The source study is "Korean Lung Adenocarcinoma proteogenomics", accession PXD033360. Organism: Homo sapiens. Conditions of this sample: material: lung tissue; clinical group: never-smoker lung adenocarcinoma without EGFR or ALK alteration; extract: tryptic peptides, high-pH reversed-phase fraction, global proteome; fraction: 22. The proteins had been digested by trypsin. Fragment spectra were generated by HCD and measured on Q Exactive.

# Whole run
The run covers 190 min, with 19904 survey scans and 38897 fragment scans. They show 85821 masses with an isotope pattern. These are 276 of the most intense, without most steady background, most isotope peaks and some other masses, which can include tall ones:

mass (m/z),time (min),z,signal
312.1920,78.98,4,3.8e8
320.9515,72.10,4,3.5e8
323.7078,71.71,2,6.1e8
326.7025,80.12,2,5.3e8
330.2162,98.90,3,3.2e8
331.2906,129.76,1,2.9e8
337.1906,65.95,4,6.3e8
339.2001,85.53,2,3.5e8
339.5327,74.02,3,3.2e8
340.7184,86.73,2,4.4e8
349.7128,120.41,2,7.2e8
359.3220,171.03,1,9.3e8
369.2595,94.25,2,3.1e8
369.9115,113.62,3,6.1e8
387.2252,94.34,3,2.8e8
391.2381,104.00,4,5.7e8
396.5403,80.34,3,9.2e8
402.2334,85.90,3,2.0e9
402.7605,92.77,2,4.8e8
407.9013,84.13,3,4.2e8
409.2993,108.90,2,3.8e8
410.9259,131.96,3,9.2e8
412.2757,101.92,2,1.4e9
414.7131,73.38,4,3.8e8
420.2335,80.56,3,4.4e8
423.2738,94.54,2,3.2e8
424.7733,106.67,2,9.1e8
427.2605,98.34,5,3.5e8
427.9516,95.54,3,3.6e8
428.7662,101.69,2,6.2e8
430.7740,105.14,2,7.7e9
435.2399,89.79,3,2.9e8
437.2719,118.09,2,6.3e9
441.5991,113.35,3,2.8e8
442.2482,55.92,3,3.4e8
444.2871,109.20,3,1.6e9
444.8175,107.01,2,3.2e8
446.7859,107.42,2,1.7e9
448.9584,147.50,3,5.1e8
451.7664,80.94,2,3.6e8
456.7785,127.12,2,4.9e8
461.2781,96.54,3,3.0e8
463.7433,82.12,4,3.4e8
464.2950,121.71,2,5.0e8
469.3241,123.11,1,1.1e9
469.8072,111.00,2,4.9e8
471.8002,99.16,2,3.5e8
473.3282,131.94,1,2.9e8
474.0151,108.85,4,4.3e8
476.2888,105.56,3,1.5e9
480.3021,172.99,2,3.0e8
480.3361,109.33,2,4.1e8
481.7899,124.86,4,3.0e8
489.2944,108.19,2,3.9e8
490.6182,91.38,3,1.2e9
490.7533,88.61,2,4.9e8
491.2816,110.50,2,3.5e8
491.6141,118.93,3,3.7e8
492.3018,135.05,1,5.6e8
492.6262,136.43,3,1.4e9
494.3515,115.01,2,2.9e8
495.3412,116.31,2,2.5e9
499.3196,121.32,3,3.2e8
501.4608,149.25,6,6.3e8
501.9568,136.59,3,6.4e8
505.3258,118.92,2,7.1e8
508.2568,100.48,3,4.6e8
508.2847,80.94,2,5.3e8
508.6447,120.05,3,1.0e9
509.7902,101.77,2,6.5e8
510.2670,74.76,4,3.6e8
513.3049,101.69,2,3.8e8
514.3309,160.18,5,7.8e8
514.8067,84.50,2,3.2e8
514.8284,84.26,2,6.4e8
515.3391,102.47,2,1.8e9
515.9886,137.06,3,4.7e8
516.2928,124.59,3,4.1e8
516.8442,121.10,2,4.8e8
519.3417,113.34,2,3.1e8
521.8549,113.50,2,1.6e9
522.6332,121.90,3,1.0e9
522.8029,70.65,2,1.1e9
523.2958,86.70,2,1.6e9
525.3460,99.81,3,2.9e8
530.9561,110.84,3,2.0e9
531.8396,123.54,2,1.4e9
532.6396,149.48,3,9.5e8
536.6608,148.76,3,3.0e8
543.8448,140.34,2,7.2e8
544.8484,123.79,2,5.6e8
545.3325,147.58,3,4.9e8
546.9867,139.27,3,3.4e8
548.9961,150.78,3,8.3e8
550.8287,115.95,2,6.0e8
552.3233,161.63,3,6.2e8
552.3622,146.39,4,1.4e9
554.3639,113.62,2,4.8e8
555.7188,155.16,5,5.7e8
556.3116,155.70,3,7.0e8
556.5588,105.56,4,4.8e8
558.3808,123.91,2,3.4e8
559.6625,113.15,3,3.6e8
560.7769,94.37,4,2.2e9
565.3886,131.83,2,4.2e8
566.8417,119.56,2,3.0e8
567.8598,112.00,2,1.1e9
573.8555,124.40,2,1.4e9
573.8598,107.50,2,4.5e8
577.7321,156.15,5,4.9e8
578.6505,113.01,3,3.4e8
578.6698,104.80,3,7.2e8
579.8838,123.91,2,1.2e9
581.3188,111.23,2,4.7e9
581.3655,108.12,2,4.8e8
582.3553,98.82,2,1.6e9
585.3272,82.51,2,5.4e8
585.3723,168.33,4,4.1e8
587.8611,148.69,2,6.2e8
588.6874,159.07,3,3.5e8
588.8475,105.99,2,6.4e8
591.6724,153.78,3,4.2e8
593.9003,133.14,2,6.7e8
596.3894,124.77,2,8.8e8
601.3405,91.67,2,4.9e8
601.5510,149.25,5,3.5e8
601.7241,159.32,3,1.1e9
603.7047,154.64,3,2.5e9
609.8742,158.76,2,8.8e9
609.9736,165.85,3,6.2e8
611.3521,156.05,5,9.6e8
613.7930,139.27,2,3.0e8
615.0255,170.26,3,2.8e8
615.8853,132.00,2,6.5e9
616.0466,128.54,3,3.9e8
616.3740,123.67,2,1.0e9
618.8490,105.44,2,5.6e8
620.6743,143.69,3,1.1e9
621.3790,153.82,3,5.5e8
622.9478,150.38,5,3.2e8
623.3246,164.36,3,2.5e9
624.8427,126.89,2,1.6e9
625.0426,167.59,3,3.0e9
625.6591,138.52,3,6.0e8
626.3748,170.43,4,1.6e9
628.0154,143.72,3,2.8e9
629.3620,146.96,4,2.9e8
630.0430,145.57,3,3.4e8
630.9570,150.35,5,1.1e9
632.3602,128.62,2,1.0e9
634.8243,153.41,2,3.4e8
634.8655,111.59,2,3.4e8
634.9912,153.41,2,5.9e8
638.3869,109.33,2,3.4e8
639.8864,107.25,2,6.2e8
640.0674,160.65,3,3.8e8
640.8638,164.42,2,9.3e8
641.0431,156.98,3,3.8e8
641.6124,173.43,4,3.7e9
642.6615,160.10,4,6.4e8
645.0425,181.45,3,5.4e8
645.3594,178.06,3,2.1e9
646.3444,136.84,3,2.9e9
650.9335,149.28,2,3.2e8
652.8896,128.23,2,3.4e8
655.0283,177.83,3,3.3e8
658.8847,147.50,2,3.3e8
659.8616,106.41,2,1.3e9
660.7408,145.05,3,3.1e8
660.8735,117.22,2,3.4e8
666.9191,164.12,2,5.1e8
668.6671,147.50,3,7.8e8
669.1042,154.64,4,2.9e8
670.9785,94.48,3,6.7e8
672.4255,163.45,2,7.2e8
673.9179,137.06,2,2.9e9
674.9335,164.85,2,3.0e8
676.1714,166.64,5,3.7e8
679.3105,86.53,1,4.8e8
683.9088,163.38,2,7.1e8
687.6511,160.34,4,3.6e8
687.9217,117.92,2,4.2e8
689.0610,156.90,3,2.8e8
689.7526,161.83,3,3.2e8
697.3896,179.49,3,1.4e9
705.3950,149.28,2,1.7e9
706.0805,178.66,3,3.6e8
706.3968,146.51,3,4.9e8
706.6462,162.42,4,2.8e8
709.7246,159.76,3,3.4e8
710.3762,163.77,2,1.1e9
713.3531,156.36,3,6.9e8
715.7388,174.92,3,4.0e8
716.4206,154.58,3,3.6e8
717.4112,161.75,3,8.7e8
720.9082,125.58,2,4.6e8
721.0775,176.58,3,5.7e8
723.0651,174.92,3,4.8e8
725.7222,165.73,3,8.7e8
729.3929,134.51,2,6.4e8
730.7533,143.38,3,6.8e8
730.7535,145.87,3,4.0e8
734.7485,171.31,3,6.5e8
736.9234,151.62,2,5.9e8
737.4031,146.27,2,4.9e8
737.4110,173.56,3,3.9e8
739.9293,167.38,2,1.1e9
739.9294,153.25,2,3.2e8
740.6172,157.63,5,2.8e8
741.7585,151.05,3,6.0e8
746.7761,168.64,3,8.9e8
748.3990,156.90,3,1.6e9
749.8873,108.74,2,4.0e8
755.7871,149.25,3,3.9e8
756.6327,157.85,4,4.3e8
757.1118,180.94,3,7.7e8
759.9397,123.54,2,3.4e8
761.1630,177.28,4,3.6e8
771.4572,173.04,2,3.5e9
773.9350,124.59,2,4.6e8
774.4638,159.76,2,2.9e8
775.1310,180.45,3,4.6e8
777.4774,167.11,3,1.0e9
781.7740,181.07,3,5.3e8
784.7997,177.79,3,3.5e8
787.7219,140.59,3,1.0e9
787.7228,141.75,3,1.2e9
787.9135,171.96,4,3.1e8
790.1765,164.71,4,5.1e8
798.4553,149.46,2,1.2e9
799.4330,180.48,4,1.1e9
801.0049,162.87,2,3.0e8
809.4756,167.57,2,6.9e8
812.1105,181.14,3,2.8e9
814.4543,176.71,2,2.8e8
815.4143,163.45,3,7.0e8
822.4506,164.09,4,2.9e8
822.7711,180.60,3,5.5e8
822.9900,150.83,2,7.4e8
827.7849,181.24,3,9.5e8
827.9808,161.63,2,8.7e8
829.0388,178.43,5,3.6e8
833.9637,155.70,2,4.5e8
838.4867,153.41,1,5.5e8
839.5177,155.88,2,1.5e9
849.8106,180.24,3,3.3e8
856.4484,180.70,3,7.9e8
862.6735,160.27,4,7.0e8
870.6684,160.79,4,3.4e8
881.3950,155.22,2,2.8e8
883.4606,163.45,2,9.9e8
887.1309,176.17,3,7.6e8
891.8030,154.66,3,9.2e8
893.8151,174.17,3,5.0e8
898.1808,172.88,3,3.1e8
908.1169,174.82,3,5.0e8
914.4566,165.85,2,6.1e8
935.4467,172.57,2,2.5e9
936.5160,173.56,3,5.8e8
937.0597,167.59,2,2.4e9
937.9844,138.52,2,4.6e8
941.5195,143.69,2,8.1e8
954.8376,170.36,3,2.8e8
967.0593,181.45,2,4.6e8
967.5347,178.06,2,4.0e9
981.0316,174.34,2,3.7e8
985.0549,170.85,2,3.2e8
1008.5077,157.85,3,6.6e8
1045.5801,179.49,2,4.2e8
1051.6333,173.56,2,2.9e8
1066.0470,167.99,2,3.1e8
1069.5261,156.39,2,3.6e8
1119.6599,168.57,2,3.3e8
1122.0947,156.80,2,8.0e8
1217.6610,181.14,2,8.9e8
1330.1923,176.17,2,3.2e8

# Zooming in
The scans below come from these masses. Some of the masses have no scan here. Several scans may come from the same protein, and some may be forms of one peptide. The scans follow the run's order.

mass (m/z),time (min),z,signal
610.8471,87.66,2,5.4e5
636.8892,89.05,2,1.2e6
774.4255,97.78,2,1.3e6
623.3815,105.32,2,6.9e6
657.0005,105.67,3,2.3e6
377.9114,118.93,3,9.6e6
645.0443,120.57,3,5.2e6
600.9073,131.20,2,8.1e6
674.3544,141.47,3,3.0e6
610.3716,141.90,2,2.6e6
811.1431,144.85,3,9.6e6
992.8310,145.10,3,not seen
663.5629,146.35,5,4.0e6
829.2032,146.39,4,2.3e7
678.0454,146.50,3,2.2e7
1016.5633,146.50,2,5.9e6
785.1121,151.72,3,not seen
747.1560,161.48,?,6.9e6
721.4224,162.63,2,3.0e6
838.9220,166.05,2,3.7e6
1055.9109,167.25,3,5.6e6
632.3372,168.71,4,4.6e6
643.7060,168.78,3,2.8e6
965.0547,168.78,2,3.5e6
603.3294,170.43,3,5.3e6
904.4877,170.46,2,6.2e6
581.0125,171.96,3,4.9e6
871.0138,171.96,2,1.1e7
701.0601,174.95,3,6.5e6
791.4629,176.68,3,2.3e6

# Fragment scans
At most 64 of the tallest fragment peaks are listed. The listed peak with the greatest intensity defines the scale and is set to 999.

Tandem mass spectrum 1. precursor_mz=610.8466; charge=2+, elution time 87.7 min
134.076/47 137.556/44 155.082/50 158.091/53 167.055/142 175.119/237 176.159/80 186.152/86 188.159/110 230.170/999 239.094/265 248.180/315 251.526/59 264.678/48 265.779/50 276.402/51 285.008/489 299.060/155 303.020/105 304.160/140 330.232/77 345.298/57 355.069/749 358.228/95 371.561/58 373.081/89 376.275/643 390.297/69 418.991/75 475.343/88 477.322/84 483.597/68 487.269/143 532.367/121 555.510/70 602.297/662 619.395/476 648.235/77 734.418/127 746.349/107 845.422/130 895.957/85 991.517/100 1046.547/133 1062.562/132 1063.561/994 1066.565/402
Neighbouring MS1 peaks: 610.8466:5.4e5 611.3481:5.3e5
First choice: (+229.16)-GAEDSGVK(+229.16)
Confidence in the match: confident, 99%
Lower-ranked matches: none found
From: Transforming acidic coiled-coil-containing protein 2 (TACC2, O95359)
Annotation: {"230.170": "intact tag", "330.232": "a2", "358.228": "b2", "376.275": "y1", "475.343": "y2", "487.269": "b3", "532.367": "y3", "602.297": "b4", "619.395": "y4", "734.418": "y5", "746.349": "b6", "845.422": "b7"}

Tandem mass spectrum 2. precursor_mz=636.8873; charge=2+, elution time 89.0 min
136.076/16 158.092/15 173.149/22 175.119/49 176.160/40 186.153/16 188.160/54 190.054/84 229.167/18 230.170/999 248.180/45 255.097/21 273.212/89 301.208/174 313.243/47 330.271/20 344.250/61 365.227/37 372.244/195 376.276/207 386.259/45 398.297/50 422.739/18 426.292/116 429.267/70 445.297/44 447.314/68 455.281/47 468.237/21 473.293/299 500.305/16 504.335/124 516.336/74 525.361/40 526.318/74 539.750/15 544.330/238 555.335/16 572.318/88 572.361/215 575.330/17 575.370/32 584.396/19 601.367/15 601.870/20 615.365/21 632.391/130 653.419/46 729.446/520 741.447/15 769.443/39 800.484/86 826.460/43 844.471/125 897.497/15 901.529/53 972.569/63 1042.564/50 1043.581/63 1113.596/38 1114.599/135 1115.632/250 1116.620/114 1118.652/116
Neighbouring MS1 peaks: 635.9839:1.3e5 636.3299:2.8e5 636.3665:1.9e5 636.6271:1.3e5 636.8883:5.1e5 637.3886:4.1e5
First choice: (+229.16)-AATAPGAGAK(+229.16)
Confidence in the match: confident, 99%
Lower-ranked matches: none found
From: Transforming acidic coiled-coil-containing protein 2 (TACC2, O95359)
Annotation: {"230.170": "intact tag", "273.212": "a1", "301.208": "b1", "344.250": "a2", "365.227": "y6++", "372.244": "b2", "376.276": "y1", "445.297": "a3", "447.314": "y2", "455.281": "b3-H2O", "473.293": "b3", "504.335": "y3", "516.336": "a4", "526.318": "b4-H2O", "544.330": "b4", "575.370": "y4", "615.365": "y5-NH3", "632.391": "y5", "729.446": "y6", "741.447": "a7", "769.443": "b7", "800.484": "y7", "826.460": "b8", "897.497": "b9", "901.529": "y8", "972.569": "y9"}

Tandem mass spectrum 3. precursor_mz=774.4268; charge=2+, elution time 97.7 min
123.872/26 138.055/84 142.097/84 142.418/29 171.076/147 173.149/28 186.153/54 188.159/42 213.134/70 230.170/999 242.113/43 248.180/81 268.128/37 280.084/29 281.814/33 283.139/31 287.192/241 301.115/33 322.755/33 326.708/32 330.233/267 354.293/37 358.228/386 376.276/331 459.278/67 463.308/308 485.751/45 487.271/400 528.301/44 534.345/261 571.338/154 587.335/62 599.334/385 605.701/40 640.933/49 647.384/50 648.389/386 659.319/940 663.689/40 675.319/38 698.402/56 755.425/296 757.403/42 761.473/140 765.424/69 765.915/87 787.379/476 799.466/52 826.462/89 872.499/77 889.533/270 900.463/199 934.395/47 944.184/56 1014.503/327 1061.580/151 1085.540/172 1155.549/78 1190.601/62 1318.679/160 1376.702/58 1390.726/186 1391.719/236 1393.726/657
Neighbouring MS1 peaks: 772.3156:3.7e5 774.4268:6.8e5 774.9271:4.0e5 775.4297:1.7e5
First choice: (+229.16)-GAEGDQINASK(+229.16)
Confidence in the match: confident, 99%
Lower-ranked matches: none found
From: Heterogeneous nuclear ribonucleoprotein A/B (HNRNPAB, Q99729)
Annotation: {"230.170": "intact tag", "287.192": "b1", "301.115": "int. GDQ", "330.233": "a2", "358.228": "b2", "376.276": "y1", "459.278": "a3", "463.308": "y2", "487.271": "b3", "534.345": "y3", "648.389": "y4", "659.319": "b5", "761.473": "y5", "765.424": "precursor-H2O++", "765.915": "precursor-NH3++", "787.379": "b6", "872.499": "y6-NH3", "889.533": "y6", "900.463": "b7", "1014.503": "b8", "1061.580": "y8", "1085.540": "b9", "1155.549": "b10-NH3"}

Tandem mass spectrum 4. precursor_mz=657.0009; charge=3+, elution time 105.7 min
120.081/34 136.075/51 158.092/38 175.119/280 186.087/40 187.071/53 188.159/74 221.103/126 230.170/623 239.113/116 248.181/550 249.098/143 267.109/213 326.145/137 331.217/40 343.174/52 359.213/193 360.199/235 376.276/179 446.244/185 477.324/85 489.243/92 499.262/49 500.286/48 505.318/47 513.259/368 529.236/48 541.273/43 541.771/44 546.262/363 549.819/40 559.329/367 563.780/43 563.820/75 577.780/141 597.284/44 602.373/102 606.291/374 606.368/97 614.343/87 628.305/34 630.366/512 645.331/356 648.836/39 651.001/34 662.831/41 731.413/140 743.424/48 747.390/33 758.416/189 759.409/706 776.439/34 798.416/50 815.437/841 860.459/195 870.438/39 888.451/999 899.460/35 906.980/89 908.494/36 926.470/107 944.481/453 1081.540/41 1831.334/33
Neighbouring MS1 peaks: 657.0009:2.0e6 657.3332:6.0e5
First choice: (+229.16)-ESLAEEHEGLVGEGQR
Confidence in the match: confident, 99%
Lower-ranked matches: none found
From: Cleavage and polyadenylation specificity factor subunit 1 (CPSF1, Q10570)
Annotation: {"158.092": "y1-NH3", "175.119": "y1", "186.087": "int. GQ", "187.071": "int. EG", "230.170": "intact tag", "239.113": "int. EH-CO", "249.098": "int. EH-H2O", "267.109": "int. EH", "331.217": "a1", "343.174": "y3-NH3", "359.213": "b1", "360.199": "y3", "446.244": "b2", "489.243": "y4", "513.259": "b7++", "529.236": "y5-NH3", "541.273": "y10++", "541.771": "y10++ iso1", "546.262": "y5", "559.329": "b3", "577.780": "b8++", "597.284": "b9-H2O++", "602.373": "a4", "606.291": "b9++", "628.305": "y6-NH3", "630.366": "b4", "645.331": "y6", "651.001": "precursor-H2O+++", "662.831": "b10++", "731.413": "a5", "758.416": "y7", "759.409": "b5", "798.416": "y8-NH3", "815.437": "y8", "860.459": "a6", "870.438": "b6-H2O", "888.451": "b6", "926.470": "y9-H2O", "944.481": "y9", "1081.540": "y10"}

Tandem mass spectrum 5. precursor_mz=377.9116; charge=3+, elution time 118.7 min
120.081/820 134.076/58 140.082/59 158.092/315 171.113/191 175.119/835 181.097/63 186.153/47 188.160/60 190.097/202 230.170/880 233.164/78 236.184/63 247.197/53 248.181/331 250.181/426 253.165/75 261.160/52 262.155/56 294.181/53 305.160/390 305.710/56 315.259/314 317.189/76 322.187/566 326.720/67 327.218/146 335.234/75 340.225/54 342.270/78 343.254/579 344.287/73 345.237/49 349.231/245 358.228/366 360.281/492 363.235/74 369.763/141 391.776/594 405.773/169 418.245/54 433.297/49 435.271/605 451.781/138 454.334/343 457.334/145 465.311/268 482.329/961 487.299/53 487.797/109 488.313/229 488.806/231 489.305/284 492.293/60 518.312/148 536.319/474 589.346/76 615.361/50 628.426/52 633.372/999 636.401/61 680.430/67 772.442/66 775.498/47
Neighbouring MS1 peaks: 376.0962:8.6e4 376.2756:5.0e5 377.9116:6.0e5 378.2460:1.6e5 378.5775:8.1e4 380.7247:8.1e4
First choice: (+229.16)-LRPTLFR
Confidence in the match: confident, 99%
Lower-ranked matches: none found
From: ADP-ribosylation factor-binding protein GGA2 (GGA2, Q9UJY4)
Annotation: {"120.081": "imm. F", "158.092": "y1-NH3", "175.119": "y1", "230.170": "intact tag", "233.164": "int. LF-CO", "250.181": "b2++", "261.160": "int. LF", "305.160": "y2-NH3", "315.259": "a1", "317.189": "y5++", "322.187": "y2", "340.225": "b4-H2O++", "343.254": "b1", "349.231": "b4++", "405.773": "b5++", "418.245": "y3-NH3", "435.271": "y3", "482.329": "b2-NH3", "518.312": "y4-H2O", "536.319": "y4", "615.361": "y5-H2O", "633.372": "y5", "680.430": "b4-NH3", "772.442": "y6-NH3"}

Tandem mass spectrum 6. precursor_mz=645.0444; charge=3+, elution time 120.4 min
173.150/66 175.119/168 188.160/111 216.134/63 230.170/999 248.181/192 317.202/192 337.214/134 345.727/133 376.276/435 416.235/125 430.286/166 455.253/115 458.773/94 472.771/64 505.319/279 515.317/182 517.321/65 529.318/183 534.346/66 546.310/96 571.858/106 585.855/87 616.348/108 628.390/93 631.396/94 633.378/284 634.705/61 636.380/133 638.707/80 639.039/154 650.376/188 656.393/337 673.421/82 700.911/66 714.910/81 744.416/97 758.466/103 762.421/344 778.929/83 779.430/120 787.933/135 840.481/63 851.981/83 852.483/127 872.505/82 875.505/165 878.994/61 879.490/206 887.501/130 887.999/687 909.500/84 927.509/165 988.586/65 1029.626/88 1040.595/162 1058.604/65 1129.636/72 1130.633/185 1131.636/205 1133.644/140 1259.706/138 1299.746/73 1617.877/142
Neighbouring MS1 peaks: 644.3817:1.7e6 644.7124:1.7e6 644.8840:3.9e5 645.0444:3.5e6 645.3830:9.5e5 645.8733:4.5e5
First choice: (+229.16)-SLSRPSSLIEQEK(+229.16) at M+1
Confidence in the match: confident, 99%
Lower-ranked matches: none found
From: A-kinase anchor protein 13 (AKAP13, Q12802)
Annotation: {"230.170": "intact tag", "317.202": "b1", "337.214": "b4++", "376.276": "y1", "430.286": "b2", "472.771": "b7++", "505.319": "y2", "517.321": "b3", "529.318": "b8++", "585.855": "b9++", "616.348": "y3-NH3", "633.378": "y3", "638.707": "precursor-H2O+++", "639.039": "precursor-NH3+++", "650.376": "b10++", "656.393": "b4-NH3", "673.421": "b4", "744.416": "y4-H2O", "762.421": "y4", "778.929": "b12++", "779.430": "b12++ iso1", "840.481": "b6-NH3", "875.505": "y5", "927.509": "b7-NH3", "988.586": "y6", "1040.595": "b8-NH3", "1058.604": "y7-NH3", "1259.706": "y9", "1299.746": "b10"}

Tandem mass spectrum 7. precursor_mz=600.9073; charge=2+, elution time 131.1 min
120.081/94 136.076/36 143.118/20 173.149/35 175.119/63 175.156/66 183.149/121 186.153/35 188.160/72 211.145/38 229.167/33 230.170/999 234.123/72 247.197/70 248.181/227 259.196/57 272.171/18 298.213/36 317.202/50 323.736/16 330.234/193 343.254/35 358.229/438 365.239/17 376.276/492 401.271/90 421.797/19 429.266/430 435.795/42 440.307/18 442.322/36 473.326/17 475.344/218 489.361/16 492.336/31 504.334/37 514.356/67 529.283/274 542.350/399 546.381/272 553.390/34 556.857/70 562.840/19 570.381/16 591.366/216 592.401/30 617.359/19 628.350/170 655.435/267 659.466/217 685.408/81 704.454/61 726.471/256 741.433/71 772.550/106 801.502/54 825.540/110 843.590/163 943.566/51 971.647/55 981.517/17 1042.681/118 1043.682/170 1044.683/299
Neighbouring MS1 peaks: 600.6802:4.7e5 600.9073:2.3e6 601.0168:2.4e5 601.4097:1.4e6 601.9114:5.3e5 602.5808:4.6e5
First choice: (+229.16)-QAILAVK(+229.16)
Confidence in the match: likely, 80%
Lower-ranked matches: (+229.16)-QALLAVK(+229.16) [unlikely, 15%]
From: Pleckstrin homology-like domain family A member 1 (PHLDA1, Q8WV24) (or a close relative)
Annotation (best match): {"230.170": "intact tag", "298.213": "int. AIL", "330.234": "y4++", "358.229": "b1", "376.276": "y1", "401.271": "a2", "429.266": "b2", "475.344": "y2", "514.356": "a3", "542.350": "b3", "546.381": "y3", "655.435": "b4", "659.466": "y4", "726.471": "b5", "772.550": "y5", "825.540": "b6", "843.590": "y6"}

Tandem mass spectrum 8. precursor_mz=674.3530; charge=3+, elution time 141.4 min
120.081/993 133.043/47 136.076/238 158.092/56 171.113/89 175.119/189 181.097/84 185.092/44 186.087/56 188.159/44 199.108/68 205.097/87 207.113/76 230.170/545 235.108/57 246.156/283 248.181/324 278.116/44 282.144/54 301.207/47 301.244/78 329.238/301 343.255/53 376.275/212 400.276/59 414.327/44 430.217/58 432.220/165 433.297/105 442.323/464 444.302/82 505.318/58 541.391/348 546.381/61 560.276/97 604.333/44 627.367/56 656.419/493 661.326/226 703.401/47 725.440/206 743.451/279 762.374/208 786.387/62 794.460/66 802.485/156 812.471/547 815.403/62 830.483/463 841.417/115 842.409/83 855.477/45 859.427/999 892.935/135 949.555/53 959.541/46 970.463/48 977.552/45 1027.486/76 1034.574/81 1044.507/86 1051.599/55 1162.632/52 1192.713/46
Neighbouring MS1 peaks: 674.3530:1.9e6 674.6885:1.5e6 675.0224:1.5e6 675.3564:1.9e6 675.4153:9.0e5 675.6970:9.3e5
First choice: (+229.16)-VLVDSSFGQPTTQGEAR
Confidence in the match: confident, 99%
Lower-ranked matches: none found
From: Cleavage and polyadenylation specificity factor subunit 1 (CPSF1, Q10570)
Annotation: {"120.081": "imm. F", "158.092": "y1-NH3", "171.113": "int. PT-CO", "175.119": "y1", "181.097": "int. PT-H2O", "186.087": "int. GQ", "199.108": "int. PT", "205.097": "int. FG", "207.113": "int. SF-CO", "230.170": "intact tag", "235.108": "int. SF", "246.156": "y2", "301.244": "a1", "329.238": "b1", "414.327": "a2", "430.217": "y8++", "432.220": "y4", "442.323": "b2", "541.391": "b3", "560.276": "y5", "656.419": "b4", "661.326": "y6", "725.440": "b5-H2O", "743.451": "b5", "762.374": "y7", "802.485": "a6", "812.471": "b6-H2O", "830.483": "b6", "841.417": "y8-H2O", "859.427": "y8", "949.555": "a7", "959.541": "b7-H2O", "970.463": "y9-NH3", "977.552": "b7", "1027.486": "y10-NH3", "1034.574": "b8", "1044.507": "y10", "1162.632": "b9"}

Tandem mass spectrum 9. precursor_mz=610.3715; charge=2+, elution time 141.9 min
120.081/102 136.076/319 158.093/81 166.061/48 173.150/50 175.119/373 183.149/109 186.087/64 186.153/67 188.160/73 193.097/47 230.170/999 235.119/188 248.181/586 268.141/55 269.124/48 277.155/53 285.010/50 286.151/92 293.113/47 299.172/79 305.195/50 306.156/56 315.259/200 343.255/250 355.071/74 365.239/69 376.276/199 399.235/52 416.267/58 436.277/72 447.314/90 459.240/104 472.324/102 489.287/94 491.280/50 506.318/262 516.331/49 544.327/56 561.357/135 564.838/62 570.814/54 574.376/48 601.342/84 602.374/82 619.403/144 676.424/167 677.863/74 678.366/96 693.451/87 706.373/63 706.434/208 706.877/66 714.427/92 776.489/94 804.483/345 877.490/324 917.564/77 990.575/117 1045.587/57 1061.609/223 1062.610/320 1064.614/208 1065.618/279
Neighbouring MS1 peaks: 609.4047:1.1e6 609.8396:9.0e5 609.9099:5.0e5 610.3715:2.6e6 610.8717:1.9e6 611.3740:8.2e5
First choice: (+229.16)-IYLGQLQR
Confidence in the match: confident, 99%
Lower-ranked matches: none found
From: Sin3 histone deacetylase corepressor complex component SDS3 (SUDS3, Q9H7L9)
Annotation: {"136.076": "imm. Y", "158.093": "y1-NH3", "175.119": "y1", "230.170": "intact tag", "286.151": "y2-NH3", "299.172": "int. LGQ", "315.259": "a1", "343.255": "b1", "399.235": "y3-NH3", "506.318": "b2", "601.342": "y5", "619.403": "b3", "676.424": "b4", "714.427": "y6", "776.489": "a5", "804.483": "b5", "877.490": "y7", "917.564": "b6"}

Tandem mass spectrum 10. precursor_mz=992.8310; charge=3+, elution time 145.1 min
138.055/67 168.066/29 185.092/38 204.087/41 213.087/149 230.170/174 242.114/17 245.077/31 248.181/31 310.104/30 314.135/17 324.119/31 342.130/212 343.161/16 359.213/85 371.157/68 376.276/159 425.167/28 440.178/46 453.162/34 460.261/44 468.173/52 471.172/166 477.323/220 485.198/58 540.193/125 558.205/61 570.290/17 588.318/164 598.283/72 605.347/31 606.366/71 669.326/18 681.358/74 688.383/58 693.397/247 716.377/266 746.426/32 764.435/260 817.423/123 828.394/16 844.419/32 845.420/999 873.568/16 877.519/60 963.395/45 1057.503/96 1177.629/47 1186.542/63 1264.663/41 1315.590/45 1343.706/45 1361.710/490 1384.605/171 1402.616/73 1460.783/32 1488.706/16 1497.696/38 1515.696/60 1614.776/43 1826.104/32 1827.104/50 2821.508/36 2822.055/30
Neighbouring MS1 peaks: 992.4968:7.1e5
First choice: (+229.16)-ETQQEPDEESLVPSGENLASETK(+229.16) at M+1
Confidence in the match: confident, 99%
Lower-ranked matches: none found
From: Transforming acidic coiled-coil-containing protein 2 (TACC2, O95359)
Annotation: {"185.092": "int. PS", "213.087": "int. PD", "230.170": "intact tag", "242.114": "int. PSG", "245.077": "int. DE", "324.119": "int. EPD-H2O", "342.130": "int. EPD", "359.213": "b1", "371.157": "int. PSGE", "376.276": "y1", "460.261": "b2", "471.172": "int. EPDE", "477.323": "y2", "485.198": "int. PSGEN", "558.205": "int. PDEES", "588.318": "b3", "598.283": "int. PSGENL", "606.366": "y3", "681.358": "y11++", "688.383": "a4", "693.397": "y4", "716.377": "b4", "746.426": "y5-H2O", "764.435": "y5", "817.423": "a5", "828.394": "b5-NH3", "845.420": "b5", "877.519": "y6", "1057.503": "b7", "1177.629": "y9", "1186.542": "b8", "1264.663": "y10", "1315.590": "b9", "1343.706": "y11-H2O", "1361.710": "y11", "1384.605": "b10-H2O", "1402.616": "b10", "1460.783": "y12", "1497.696": "b11-H2O", "1515.696": "b11", "1614.776": "b12"}

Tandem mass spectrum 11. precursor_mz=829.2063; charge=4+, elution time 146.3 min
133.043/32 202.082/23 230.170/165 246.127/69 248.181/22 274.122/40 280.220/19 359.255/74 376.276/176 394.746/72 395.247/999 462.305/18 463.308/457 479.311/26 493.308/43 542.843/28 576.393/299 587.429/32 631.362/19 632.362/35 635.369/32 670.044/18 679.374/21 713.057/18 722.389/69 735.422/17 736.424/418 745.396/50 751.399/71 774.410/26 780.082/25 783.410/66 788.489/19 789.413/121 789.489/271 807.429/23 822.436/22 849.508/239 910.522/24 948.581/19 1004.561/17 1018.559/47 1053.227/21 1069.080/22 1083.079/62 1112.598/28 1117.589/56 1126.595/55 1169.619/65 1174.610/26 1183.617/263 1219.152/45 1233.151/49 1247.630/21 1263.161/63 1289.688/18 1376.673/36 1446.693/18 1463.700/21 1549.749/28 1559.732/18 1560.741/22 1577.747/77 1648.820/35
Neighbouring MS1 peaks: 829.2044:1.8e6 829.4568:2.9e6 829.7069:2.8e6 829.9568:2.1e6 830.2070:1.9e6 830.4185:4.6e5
First choice: (+229.16)-K(+229.16)SDPVVSYRETVSEESNVLC(+57.02)LSK(+229.16)
Confidence in the match: confident, 99%
Lower-ranked matches: none found
From: Elongation factor 2 (EEF2, P13639)
Annotation: {"133.043": "imm. C(cam)", "202.082": "int. SN", "230.170": "intact tag", "246.127": "int. LC(+57.02)-CO", "274.122": "int. LC(+57.02)", "376.276": "y1", "395.247": "b3++", "463.308": "y2", "493.308": "b5++", "542.843": "b6++", "576.393": "y3", "587.429": "b1", "679.374": "b14+++", "722.389": "b15+++", "736.424": "y4", "751.399": "b16+++", "789.413": "b17+++", "789.489": "b3", "822.436": "b18+++", "849.508": "y5", "910.522": "b12++", "948.581": "y6", "1018.559": "b14++", "1083.079": "b15++", "1117.589": "b16-H2O++", "1126.595": "b16++", "1174.610": "b17-H2O++", "1183.617": "b17++", "1233.151": "b18++", "1263.161": "y20++", "1289.688": "b19++"}

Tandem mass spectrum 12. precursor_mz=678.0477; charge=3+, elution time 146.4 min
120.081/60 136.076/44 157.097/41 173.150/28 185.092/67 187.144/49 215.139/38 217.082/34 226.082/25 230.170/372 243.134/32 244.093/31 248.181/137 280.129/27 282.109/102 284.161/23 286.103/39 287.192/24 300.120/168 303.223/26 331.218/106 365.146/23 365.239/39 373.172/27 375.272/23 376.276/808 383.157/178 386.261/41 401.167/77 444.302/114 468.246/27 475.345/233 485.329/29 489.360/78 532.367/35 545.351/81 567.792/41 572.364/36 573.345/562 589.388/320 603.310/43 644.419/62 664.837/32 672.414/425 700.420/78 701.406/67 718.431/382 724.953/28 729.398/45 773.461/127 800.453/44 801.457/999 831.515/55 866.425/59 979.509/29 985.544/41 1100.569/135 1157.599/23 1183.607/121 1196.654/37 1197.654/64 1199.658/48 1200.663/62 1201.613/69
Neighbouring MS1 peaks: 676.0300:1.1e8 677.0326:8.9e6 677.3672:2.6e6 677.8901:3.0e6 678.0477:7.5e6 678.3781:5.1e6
First choice: (+229.16)-TLEVEPSDTIENVK(+229.16)
Confidence in the match: confident, 99%
Lower-ranked matches: none found
From: Ubiquitin-ribosomal protein eS31 fusion protein (RPS27A, P62979) (or a close relative)
Annotation: {"157.097": "int. PS-CO", "185.092": "int. PS", "187.144": "int. TI-CO", "215.139": "int. TI", "217.082": "int. DT", "226.082": "int. EN-H2O", "230.170": "intact tag", "243.134": "int. LE", "244.093": "int. EN", "282.109": "int. PSD-H2O", "300.120": "int. PSD", "303.223": "a1", "331.218": "b1", "376.276": "y1", "401.167": "int. PSDT", "444.302": "b2", "475.345": "y2", "545.351": "a3", "572.364": "y3-NH3", "573.345": "b3", "589.388": "y3", "644.419": "a4", "672.414": "b4", "700.420": "y4-H2O", "701.406": "y4-NH3", "718.431": "y4", "773.461": "a5", "801.457": "b5", "831.515": "y5", "985.544": "b7", "1100.569": "b8", "1183.607": "b9-H2O", "1201.613": "b9"}

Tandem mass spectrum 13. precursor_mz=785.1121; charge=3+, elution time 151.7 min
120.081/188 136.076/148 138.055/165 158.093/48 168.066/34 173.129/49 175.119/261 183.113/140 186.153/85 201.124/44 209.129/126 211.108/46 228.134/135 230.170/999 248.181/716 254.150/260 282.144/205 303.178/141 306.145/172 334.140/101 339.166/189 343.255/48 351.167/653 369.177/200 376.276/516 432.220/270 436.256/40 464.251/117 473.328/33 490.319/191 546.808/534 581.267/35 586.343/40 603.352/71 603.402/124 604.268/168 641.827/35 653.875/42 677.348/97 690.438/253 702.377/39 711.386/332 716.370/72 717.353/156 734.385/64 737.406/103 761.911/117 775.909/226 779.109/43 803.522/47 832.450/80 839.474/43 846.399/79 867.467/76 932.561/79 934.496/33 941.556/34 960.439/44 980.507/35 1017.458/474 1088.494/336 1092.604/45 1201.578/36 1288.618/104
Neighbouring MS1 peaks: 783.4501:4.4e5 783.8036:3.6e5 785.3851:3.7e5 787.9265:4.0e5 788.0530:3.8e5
First choice: (+229.16)-FK(+229.16)NEDLTDELSLNK(+229.16)
Confidence in the match: confident, 99%
Lower-ranked matches: none found
From: Dual specificity protein kinase TTK (TTK, P33981)
Annotation: {"120.081": "imm. F", "230.170": "intact tag", "376.276": "y1", "490.319": "y2", "546.808": "b5++", "603.352": "b6++", "603.402": "y3", "653.875": "b7++", "690.438": "y4", "702.377": "b8-H2O++", "711.386": "b8++", "775.909": "b9++", "779.109": "precursor-H2O+++", "803.522": "y5", "832.450": "b10++", "932.561": "y6", "1092.604": "b5"}

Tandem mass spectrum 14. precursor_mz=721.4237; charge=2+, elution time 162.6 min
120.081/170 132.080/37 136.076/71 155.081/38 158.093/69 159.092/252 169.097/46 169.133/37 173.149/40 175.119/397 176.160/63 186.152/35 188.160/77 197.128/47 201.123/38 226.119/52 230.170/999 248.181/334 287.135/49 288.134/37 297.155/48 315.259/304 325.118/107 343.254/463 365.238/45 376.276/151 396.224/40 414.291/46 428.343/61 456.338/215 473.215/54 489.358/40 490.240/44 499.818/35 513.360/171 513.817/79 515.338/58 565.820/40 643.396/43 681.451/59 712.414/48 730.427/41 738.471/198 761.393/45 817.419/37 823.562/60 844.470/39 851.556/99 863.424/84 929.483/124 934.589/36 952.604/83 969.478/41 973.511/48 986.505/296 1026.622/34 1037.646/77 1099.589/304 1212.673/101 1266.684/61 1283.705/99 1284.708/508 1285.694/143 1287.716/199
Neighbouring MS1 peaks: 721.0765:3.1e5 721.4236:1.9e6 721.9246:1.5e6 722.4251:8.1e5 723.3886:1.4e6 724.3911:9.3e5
First choice: (+229.16)-LLGPAGLTWER
Confidence in the match: confident, 99%
Lower-ranked matches: none found
From: Transforming acidic coiled-coil-containing protein 2 (TACC2, O95359)
Annotation: {"155.081": "int. GP", "158.093": "y1-NH3", "159.092": "imm. W", "169.097": "int. PA", "175.119": "y1", "226.119": "int. GPA", "230.170": "intact tag", "287.135": "y2-NH3", "288.134": "int. TW", "315.259": "a1", "343.254": "b1", "428.343": "a2", "456.338": "b2", "473.215": "y3-NH3", "490.240": "y3", "513.360": "b3", "681.451": "b5", "712.414": "precursor-H2O++", "738.471": "b6", "761.393": "y6", "823.562": "a7", "851.556": "b7", "929.483": "y8", "934.589": "b8-H2O", "952.604": "b8", "969.478": "y9-NH3", "986.505": "y9", "1099.589": "y10"}

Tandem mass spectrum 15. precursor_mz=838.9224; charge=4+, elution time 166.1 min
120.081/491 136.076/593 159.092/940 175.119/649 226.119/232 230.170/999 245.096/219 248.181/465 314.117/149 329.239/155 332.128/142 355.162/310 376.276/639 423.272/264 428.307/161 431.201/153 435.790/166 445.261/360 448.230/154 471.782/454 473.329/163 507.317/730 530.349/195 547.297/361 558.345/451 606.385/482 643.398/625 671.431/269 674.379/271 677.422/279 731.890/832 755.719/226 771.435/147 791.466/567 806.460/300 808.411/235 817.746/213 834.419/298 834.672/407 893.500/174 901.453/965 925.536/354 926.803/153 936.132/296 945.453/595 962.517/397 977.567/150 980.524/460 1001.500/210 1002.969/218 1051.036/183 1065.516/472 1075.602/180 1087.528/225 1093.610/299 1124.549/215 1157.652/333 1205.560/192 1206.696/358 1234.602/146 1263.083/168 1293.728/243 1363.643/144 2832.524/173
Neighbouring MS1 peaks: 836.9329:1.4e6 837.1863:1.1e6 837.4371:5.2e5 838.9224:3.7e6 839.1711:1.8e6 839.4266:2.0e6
First choice: (+229.16)-TNIIRDYLEDQQGGREFWPQEVWSR at M+1
Confidence in the match: confident, 99%
Lower-ranked matches: none found
From: Squalene synthase (FDFT1, P37268)
Annotation: {"120.081": "imm. F", "136.076": "imm. Y", "159.092": "imm. W", "175.119": "y1", "226.119": "int. PQ", "230.170": "intact tag", "355.162": "int. PQE", "431.201": "y3-NH3", "445.261": "b2", "448.230": "y3", "471.782": "b6++", "530.349": "a3", "547.297": "y4", "558.345": "b3", "671.431": "b4", "674.379": "b9++", "731.890": "b10++", "755.719": "b17+++", "817.746": "b18+++", "834.419": "precursor-NH3++++", "834.672": "precursor-NH3++++ iso1", "901.453": "y7", "925.536": "b6-NH3", "945.453": "y15++", "1002.969": "y16++", "1051.036": "b16-NH3++", "1087.528": "y8", "1205.560": "y19++", "1234.602": "y9", "1263.083": "y20++", "1363.643": "y10"}

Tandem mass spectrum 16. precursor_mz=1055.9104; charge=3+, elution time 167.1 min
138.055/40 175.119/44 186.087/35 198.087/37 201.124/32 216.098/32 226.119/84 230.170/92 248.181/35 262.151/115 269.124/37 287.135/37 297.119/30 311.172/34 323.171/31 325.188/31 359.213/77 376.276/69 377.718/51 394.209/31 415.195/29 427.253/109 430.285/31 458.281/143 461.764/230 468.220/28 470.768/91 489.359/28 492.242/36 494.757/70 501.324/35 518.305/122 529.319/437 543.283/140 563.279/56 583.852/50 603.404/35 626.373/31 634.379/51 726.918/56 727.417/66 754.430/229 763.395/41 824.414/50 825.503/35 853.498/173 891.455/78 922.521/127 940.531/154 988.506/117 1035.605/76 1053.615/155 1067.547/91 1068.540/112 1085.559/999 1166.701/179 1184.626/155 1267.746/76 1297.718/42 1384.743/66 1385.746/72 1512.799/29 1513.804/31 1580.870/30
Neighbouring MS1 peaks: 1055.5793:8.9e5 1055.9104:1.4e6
First choice: (+229.16)-EVAPQVSLLTQGGAAQSLVPPGASLATESR at M+2
Confidence in the match: confident, 98%
Lower-ranked matches: none found
From: A-kinase anchor protein 13 (AKAP13, Q12802)
Annotation: {"175.119": "y1", "186.087": "int. QG", "198.087": "int. QS-H2O", "201.124": "int. SL", "216.098": "int. QS", "226.119": "int. PQ", "230.170": "intact tag", "262.151": "y2", "269.124": "int. TQG-H2O", "287.135": "int. TQG", "323.171": "int. PPGA", "325.188": "int. PQV", "359.213": "b1", "430.285": "a2", "458.281": "b2", "492.242": "y4", "494.757": "y10++", "501.324": "a3", "529.319": "b3", "543.283": "y11++", "563.279": "y5", "626.373": "b4", "754.430": "b5", "763.395": "y7", "825.503": "a6", "853.498": "b6", "891.455": "y9", "922.521": "b7-H2O", "940.531": "b7", "988.506": "y10", "1035.605": "b8-H2O", "1053.615": "b8", "1067.547": "y11-H2O", "1068.540": "y11-NH3", "1085.559": "y11", "1166.701": "b9", "1184.626": "y12", "1267.746": "b10", "1297.718": "y13", "1384.743": "y14", "1385.746": "y14 iso1", "1512.799": "y15", "1513.804": "y15 iso1"}

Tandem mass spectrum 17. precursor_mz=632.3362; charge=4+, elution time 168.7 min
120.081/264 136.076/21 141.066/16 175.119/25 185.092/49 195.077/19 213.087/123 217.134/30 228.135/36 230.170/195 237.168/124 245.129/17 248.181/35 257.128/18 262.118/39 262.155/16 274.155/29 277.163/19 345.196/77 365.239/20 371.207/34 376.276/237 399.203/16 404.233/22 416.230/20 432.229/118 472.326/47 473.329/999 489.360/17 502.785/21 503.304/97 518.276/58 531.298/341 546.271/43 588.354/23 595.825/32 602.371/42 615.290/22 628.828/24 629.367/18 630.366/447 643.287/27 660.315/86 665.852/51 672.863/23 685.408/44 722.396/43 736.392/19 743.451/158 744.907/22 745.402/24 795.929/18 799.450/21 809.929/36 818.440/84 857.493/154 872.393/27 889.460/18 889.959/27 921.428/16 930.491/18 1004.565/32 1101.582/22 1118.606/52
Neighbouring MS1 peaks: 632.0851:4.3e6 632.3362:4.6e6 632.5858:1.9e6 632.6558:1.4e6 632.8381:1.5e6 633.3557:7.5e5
First choice: (+229.16)-DSVVLNFNPFM(+15.99)AFNPDPK(+229.16)
Confidence in the match: probable, 90%
Lower-ranked matches: none found
From: Carnitine O-palmitoyltransferase 2, mitochondrial (CPT2, P23786)
Annotation: {"120.081": "imm. F", "185.092": "int. PD-CO", "213.087": "int. PD", "217.134": "int. PF-CO", "228.135": "int. LN", "230.170": "intact tag", "237.168": "y2++", "245.129": "int. PF", "262.118": "int. NF", "345.196": "b1", "376.276": "y1", "404.233": "a2", "432.229": "b2", "473.329": "y2", "503.304": "a3", "531.298": "b3", "588.354": "y3", "602.371": "a4", "630.366": "b4", "685.408": "y4", "743.451": "b5", "799.450": "y5", "857.493": "b6", "1004.565": "b7", "1101.582": "b8-NH3", "1118.606": "b8"}

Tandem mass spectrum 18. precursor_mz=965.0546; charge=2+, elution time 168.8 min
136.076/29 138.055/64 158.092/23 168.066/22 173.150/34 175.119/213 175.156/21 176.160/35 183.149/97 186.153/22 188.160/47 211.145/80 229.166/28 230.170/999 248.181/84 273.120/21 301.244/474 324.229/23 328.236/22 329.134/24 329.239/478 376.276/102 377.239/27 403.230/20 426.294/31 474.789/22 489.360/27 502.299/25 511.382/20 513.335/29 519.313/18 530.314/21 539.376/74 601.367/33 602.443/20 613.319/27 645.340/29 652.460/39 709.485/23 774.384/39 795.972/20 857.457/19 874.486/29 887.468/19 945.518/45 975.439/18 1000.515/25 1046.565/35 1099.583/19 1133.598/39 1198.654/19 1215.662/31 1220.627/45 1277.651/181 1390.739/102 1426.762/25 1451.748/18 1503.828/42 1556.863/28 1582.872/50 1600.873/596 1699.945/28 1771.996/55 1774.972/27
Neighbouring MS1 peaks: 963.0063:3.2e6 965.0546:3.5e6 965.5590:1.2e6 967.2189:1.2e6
First choice: (+229.16)-VPLLGSSTAC(+57.02)IVVLDR
Confidence in the match: confident, 99%
Lower-ranked matches: none found
From: Protein phosphatase PTC7 homolog (PPTC7, Q8NI37)
Annotation: {"158.092": "y1-NH3", "175.119": "y1", "183.149": "int. PL-CO", "211.145": "int. PL", "230.170": "intact tag", "273.120": "y2-NH3", "301.244": "a1", "324.229": "int. PLL", "329.239": "b1", "403.230": "y3", "426.294": "b2", "502.299": "y4", "511.382": "a3", "539.376": "b3", "601.367": "y5", "652.460": "b4", "709.485": "b5", "857.457": "y7-NH3", "874.486": "y7", "945.518": "y8", "1046.565": "y9", "1133.598": "y10", "1215.662": "b10", "1220.627": "y11", "1277.651": "y12", "1390.739": "y13", "1503.828": "y14", "1582.872": "y15-H2O", "1600.873": "y15"}

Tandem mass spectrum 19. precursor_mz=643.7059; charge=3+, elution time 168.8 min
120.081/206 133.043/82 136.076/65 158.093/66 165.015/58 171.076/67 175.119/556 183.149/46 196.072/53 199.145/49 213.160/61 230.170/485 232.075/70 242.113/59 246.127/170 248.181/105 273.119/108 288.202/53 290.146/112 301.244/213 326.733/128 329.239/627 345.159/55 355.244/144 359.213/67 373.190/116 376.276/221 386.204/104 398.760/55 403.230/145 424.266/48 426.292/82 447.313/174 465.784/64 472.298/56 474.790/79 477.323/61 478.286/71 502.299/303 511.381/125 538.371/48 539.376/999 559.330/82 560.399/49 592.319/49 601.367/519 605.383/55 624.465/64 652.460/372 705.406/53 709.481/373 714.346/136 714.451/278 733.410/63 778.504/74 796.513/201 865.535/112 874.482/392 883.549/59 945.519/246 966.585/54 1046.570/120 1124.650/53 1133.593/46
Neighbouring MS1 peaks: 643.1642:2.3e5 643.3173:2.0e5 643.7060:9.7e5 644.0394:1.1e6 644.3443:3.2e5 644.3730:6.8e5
The same neutral mass as scan 18, in a different charge state and at about the same time. The peaks in common include that scan's y1, y3, y4, y5, y7, y8, y9 and y10.
First choice: (+229.16)-VPLLGSSTAC(+57.02)IVVLDR
Confidence in the match: confident, 99%
Lower-ranked matches: none found
From: Protein phosphatase PTC7 homolog (PPTC7, Q8NI37)
Annotation: {"133.043": "imm. C(cam)", "158.093": "y1-NH3", "175.119": "y1", "199.145": "int. VV", "213.160": "int. IV", "230.170": "intact tag", "232.075": "int. AC(+57.02)", "273.119": "y2-NH3", "290.146": "y2", "301.244": "a1", "329.239": "b1", "345.159": "int. AC(+57.02)I", "373.190": "int. C(+57.02)IV", "386.204": "y3-NH3", "403.230": "y3", "426.292": "b2", "502.299": "y4", "511.381": "a3", "539.376": "b3", "601.367": "y5", "624.465": "a4", "652.460": "b4", "709.481": "b5", "714.451": "y6", "778.504": "b6-H2O", "796.513": "b6", "865.535": "b7-H2O", "874.482": "y7", "883.549": "b7", "945.519": "y8", "966.585": "b8-H2O", "1046.570": "y9", "1133.593": "y10"}

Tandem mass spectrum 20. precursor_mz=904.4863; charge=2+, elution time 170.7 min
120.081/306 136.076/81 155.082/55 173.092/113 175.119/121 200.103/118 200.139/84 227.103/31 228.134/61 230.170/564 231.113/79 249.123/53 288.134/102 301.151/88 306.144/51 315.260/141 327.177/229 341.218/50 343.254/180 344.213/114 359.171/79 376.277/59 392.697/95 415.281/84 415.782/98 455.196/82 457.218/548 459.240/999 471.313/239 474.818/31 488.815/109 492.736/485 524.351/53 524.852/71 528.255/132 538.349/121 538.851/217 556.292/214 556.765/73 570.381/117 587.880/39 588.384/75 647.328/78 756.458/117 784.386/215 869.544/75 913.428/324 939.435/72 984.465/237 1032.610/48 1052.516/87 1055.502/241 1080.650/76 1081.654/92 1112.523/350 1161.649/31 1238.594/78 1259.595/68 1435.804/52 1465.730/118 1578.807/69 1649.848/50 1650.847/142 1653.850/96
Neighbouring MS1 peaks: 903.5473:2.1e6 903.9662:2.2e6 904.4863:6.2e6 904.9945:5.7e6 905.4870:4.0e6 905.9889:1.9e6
First choice: (+229.16)-IQVWLYEQVNMR
Confidence in the match: confident, 99%
Lower-ranked matches: none found
From: Small nuclear ribonucleoprotein E (SNRPE, P62304)
Annotation: {"136.076": "imm. Y", "175.119": "y1", "230.170": "intact tag", "315.260": "a1", "343.254": "b1", "471.313": "b2", "570.381": "b3", "647.328": "y5", "756.458": "b4", "869.544": "b5", "939.435": "y7", "1032.610": "b6", "1052.516": "y8", "1161.649": "b7", "1238.594": "y9", "1465.730": "y11"}

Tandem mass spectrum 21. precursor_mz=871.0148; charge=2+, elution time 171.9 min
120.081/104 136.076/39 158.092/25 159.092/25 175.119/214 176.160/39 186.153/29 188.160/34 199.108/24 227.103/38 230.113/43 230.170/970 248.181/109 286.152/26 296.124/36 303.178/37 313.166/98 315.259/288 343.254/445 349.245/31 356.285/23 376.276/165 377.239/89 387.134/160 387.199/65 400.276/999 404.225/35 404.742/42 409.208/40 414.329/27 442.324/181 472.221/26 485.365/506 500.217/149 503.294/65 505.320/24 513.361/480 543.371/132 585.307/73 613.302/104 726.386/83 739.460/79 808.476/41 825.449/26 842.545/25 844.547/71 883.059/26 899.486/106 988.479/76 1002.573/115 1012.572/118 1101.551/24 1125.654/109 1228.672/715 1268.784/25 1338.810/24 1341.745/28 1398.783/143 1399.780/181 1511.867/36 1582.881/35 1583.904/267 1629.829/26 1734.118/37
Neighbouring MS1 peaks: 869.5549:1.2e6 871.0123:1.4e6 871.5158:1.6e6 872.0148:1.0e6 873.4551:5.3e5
First choice: (+229.16)-LGIPEC(+57.02)ILLVTQR
Confidence in the match: confident, 99%
Lower-ranked matches: none found
From: A-kinase anchor protein 13 (AKAP13, Q12802)
Annotation: {"158.092": "y1-NH3", "175.119": "y1", "199.108": "int. PE-CO", "227.103": "int. PE", "230.113": "int. TQ", "230.170": "intact tag", "286.152": "y2-NH3", "303.178": "y2", "315.259": "a1", "343.254": "b1", "387.134": "int. PEC(+57.02)", "387.199": "y3-NH3", "400.276": "b2", "404.225": "y3", "485.365": "a3", "500.217": "int. IPEC(+57.02)", "503.294": "y4", "513.361": "b3", "613.302": "int. PEC(+57.02)IL", "726.386": "int. PEC(+57.02)ILL", "739.460": "b5", "842.545": "y7", "899.486": "b6", "1002.573": "y8", "1012.572": "b7", "1125.654": "b8", "1228.672": "y10", "1341.745": "y11", "1398.783": "y12", "1399.780": "y12 iso1"}

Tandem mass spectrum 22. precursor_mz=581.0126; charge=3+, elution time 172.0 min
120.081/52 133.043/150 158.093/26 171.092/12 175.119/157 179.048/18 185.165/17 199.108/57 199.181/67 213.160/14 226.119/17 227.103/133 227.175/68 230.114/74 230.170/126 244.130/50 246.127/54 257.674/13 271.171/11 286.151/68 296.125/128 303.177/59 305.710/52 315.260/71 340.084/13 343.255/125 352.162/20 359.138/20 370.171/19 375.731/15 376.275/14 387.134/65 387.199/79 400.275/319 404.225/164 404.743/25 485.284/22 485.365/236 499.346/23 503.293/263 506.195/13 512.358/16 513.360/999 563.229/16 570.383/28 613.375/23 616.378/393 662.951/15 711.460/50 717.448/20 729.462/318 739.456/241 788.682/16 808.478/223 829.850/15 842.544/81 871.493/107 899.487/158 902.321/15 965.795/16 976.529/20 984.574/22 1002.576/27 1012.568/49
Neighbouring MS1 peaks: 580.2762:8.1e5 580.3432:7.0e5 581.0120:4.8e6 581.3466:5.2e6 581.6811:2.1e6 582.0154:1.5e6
The same neutral mass as scan 21, in a different charge state and at about the same time. Shared peaks include scan 21's b6, b7, y1, y2, y3, y4, y7 and y8.
First choice: (+229.16)-LGIPEC(+57.02)ILLVTQR
Confidence in the match: confident, 99%
Lower-ranked matches: none found
From: A-kinase anchor protein 13 (AKAP13, Q12802)
Annotation: {"133.043": "imm. C(cam)", "158.093": "y1-NH3", "175.119": "y1", "185.165": "int. LV-CO", "199.108": "int. PE-CO", "199.181": "int. IL-CO", "213.160": "int. LV", "227.103": "int. PE", "227.175": "int. IL", "230.114": "int. TQ", "230.170": "intact tag", "286.151": "y2-NH3", "303.177": "y2", "315.260": "a1", "343.255": "b1", "387.134": "int. PEC(+57.02)", "387.199": "y3-NH3", "400.275": "b2", "404.225": "y3", "485.284": "y4-H2O", "485.365": "a3", "503.293": "y4", "513.360": "b3", "616.378": "y5", "711.460": "a5", "729.462": "y6", "739.456": "b5", "842.544": "y7", "871.493": "a6", "899.487": "b6", "984.574": "y8-H2O", "1002.576": "y8", "1012.568": "b7"}

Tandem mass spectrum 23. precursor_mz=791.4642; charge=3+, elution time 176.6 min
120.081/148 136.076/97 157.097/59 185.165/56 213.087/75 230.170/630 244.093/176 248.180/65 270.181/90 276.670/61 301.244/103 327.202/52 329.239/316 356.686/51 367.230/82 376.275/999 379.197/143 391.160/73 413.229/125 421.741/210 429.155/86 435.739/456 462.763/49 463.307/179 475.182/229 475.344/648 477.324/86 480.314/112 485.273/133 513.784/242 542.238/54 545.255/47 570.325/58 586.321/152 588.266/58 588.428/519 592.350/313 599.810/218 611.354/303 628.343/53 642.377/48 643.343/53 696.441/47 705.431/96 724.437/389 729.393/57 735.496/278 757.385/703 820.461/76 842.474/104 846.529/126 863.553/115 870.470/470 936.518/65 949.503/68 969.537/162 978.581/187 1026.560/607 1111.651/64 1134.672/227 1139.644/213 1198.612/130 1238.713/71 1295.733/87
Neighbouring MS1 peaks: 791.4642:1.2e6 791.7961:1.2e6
First choice: (+229.16)-VPC(+57.02)GNIVGLVGVDQFLVK(+229.16)
Confidence in the match: confident, 99%
Lower-ranked matches: none found
From: Elongation factor 2 (EEF2, P13639)
Annotation: {"120.081": "imm. F", "157.097": "int. VG", "230.170": "intact tag", "244.093": "int. DQ", "270.181": "int. IVG", "301.244": "a1", "327.202": "int. NIV", "329.239": "b1", "376.275": "y1", "391.160": "int. DQF", "429.155": "int. PC(+57.02)GN", "475.344": "y2", "542.238": "int. PC(+57.02)GNI", "586.321": "b3", "588.428": "y3", "643.343": "b4", "729.393": "a5", "735.496": "y4", "757.385": "b5", "842.474": "a6", "846.529": "y5-NH3", "863.553": "y5", "870.470": "b6", "969.537": "b7", "978.581": "y6", "1026.560": "b8", "1111.651": "a9", "1134.672": "y8", "1139.644": "b9", "1238.713": "b10", "1295.733": "b11"}

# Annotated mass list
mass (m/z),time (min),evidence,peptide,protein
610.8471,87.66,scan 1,(+229.16)-GAEDSGVK(+229.16),TACC2
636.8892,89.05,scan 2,(+229.16)-AATAPGAGAK(+229.16),TACC2
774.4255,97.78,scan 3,(+229.16)-GAEGDQINASK(+229.16),HNRNPAB
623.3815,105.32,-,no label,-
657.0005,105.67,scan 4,(+229.16)-ESLAEEHEGLVGEGQR,CPSF1
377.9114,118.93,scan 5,(+229.16)-LRPTLFR,GGA2
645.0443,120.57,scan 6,(+229.16)-SLSRPSSLIEQEK(+229.16) at M+1,AKAP13
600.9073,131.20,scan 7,(+229.16)-QAILAVK(+229.16) (I or L uncertain),PHLDA1 (or a close relative)
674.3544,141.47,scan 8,(+229.16)-VLVDSSFGQPTTQGEAR,CPSF1
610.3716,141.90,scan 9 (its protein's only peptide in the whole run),(+229.16)-IYLGQLQR,SUDS3 (rests on one peptide)
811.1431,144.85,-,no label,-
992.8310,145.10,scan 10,(+229.16)-ETQQEPDEESLVPSGENLASETK(+229.16) at M+1,TACC2
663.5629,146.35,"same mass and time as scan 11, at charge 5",(+229.16)-K(+229.16)SDPVVSYRETVSEESNVLC(+57.02)LSK(+229.16),EEF2
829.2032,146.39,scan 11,(+229.16)-K(+229.16)SDPVVSYRETVSEESNVLC(+57.02)LSK(+229.16),EEF2
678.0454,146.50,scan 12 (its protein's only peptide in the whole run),(+229.16)-TLEVEPSDTIENVK(+229.16),RPS27A (or a close relative) (rests on one peptide)
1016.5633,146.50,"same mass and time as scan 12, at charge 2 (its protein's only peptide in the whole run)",(+229.16)-TLEVEPSDTIENVK(+229.16),RPS27A (or a close relative) (rests on one peptide)
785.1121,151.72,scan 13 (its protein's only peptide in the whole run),(+229.16)-FK(+229.16)NEDLTDELSLNK(+229.16),TTK (rests on one peptide)
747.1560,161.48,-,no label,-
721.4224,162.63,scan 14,(+229.16)-LLGPAGLTWER,TACC2
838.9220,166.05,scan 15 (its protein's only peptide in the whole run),(+229.16)-TNIIRDYLEDQQGGREFWPQEVWSR at M+1,FDFT1 (rests on one peptide)
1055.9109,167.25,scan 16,(+229.16)-EVAPQVSLLTQGGAAQSLVPPGASLATESR at M+2,AKAP13
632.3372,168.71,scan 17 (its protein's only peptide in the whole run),(+229.16)-DSVVLNFNPFM(+15.99)AFNPDPK(+229.16),CPT2 (rests on one peptide)
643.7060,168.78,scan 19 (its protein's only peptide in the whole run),(+229.16)-VPLLGSSTAC(+57.02)IVVLDR,PPTC7 (rests on one peptide)
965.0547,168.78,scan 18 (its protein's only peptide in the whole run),(+229.16)-VPLLGSSTAC(+57.02)IVVLDR,PPTC7 (rests on one peptide)
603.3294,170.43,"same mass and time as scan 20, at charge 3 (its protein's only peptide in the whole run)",(+229.16)-IQVWLYEQVNMR,SNRPE (rests on one peptide)
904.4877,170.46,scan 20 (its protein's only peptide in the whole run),(+229.16)-IQVWLYEQVNMR,SNRPE (rests on one peptide)
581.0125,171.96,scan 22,(+229.16)-LGIPEC(+57.02)ILLVTQR,AKAP13
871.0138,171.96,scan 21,(+229.16)-LGIPEC(+57.02)ILLVTQR,AKAP13
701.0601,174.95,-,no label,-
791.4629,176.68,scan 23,(+229.16)-VPC(+57.02)GNIVGLVGVDQFLVK(+229.16),EEF2

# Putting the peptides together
- Scans 1, 2, 10 and 14: 4 peptides of Transforming acidic coiled-coil-containing protein 2 (TACC2, O95359). These scans cover residues 1247-1254, 1347-1356, 1497-1507 and 2152-2174 of its 2948 residues.
- Scans 4 and 8: 2 peptides of Cleavage and polyadenylation specificity factor subunit 1 (CPSF1, Q10570). These scans cover residues 167-182 and 817-833 of its 1443 residues.
- Scans 6, 16, 21 and 22: 3 peptides of A-kinase anchor protein 13 (AKAP13, Q12802). These scans cover residues 1000-1029, 2137-2149 and 2561-2573 of its 2813 residues.
- Scans 11 and 23: 2 peptides of Elongation factor 2 (EEF2, P13639). These scans cover residues 464-481 and 572-594 of its 858 residues.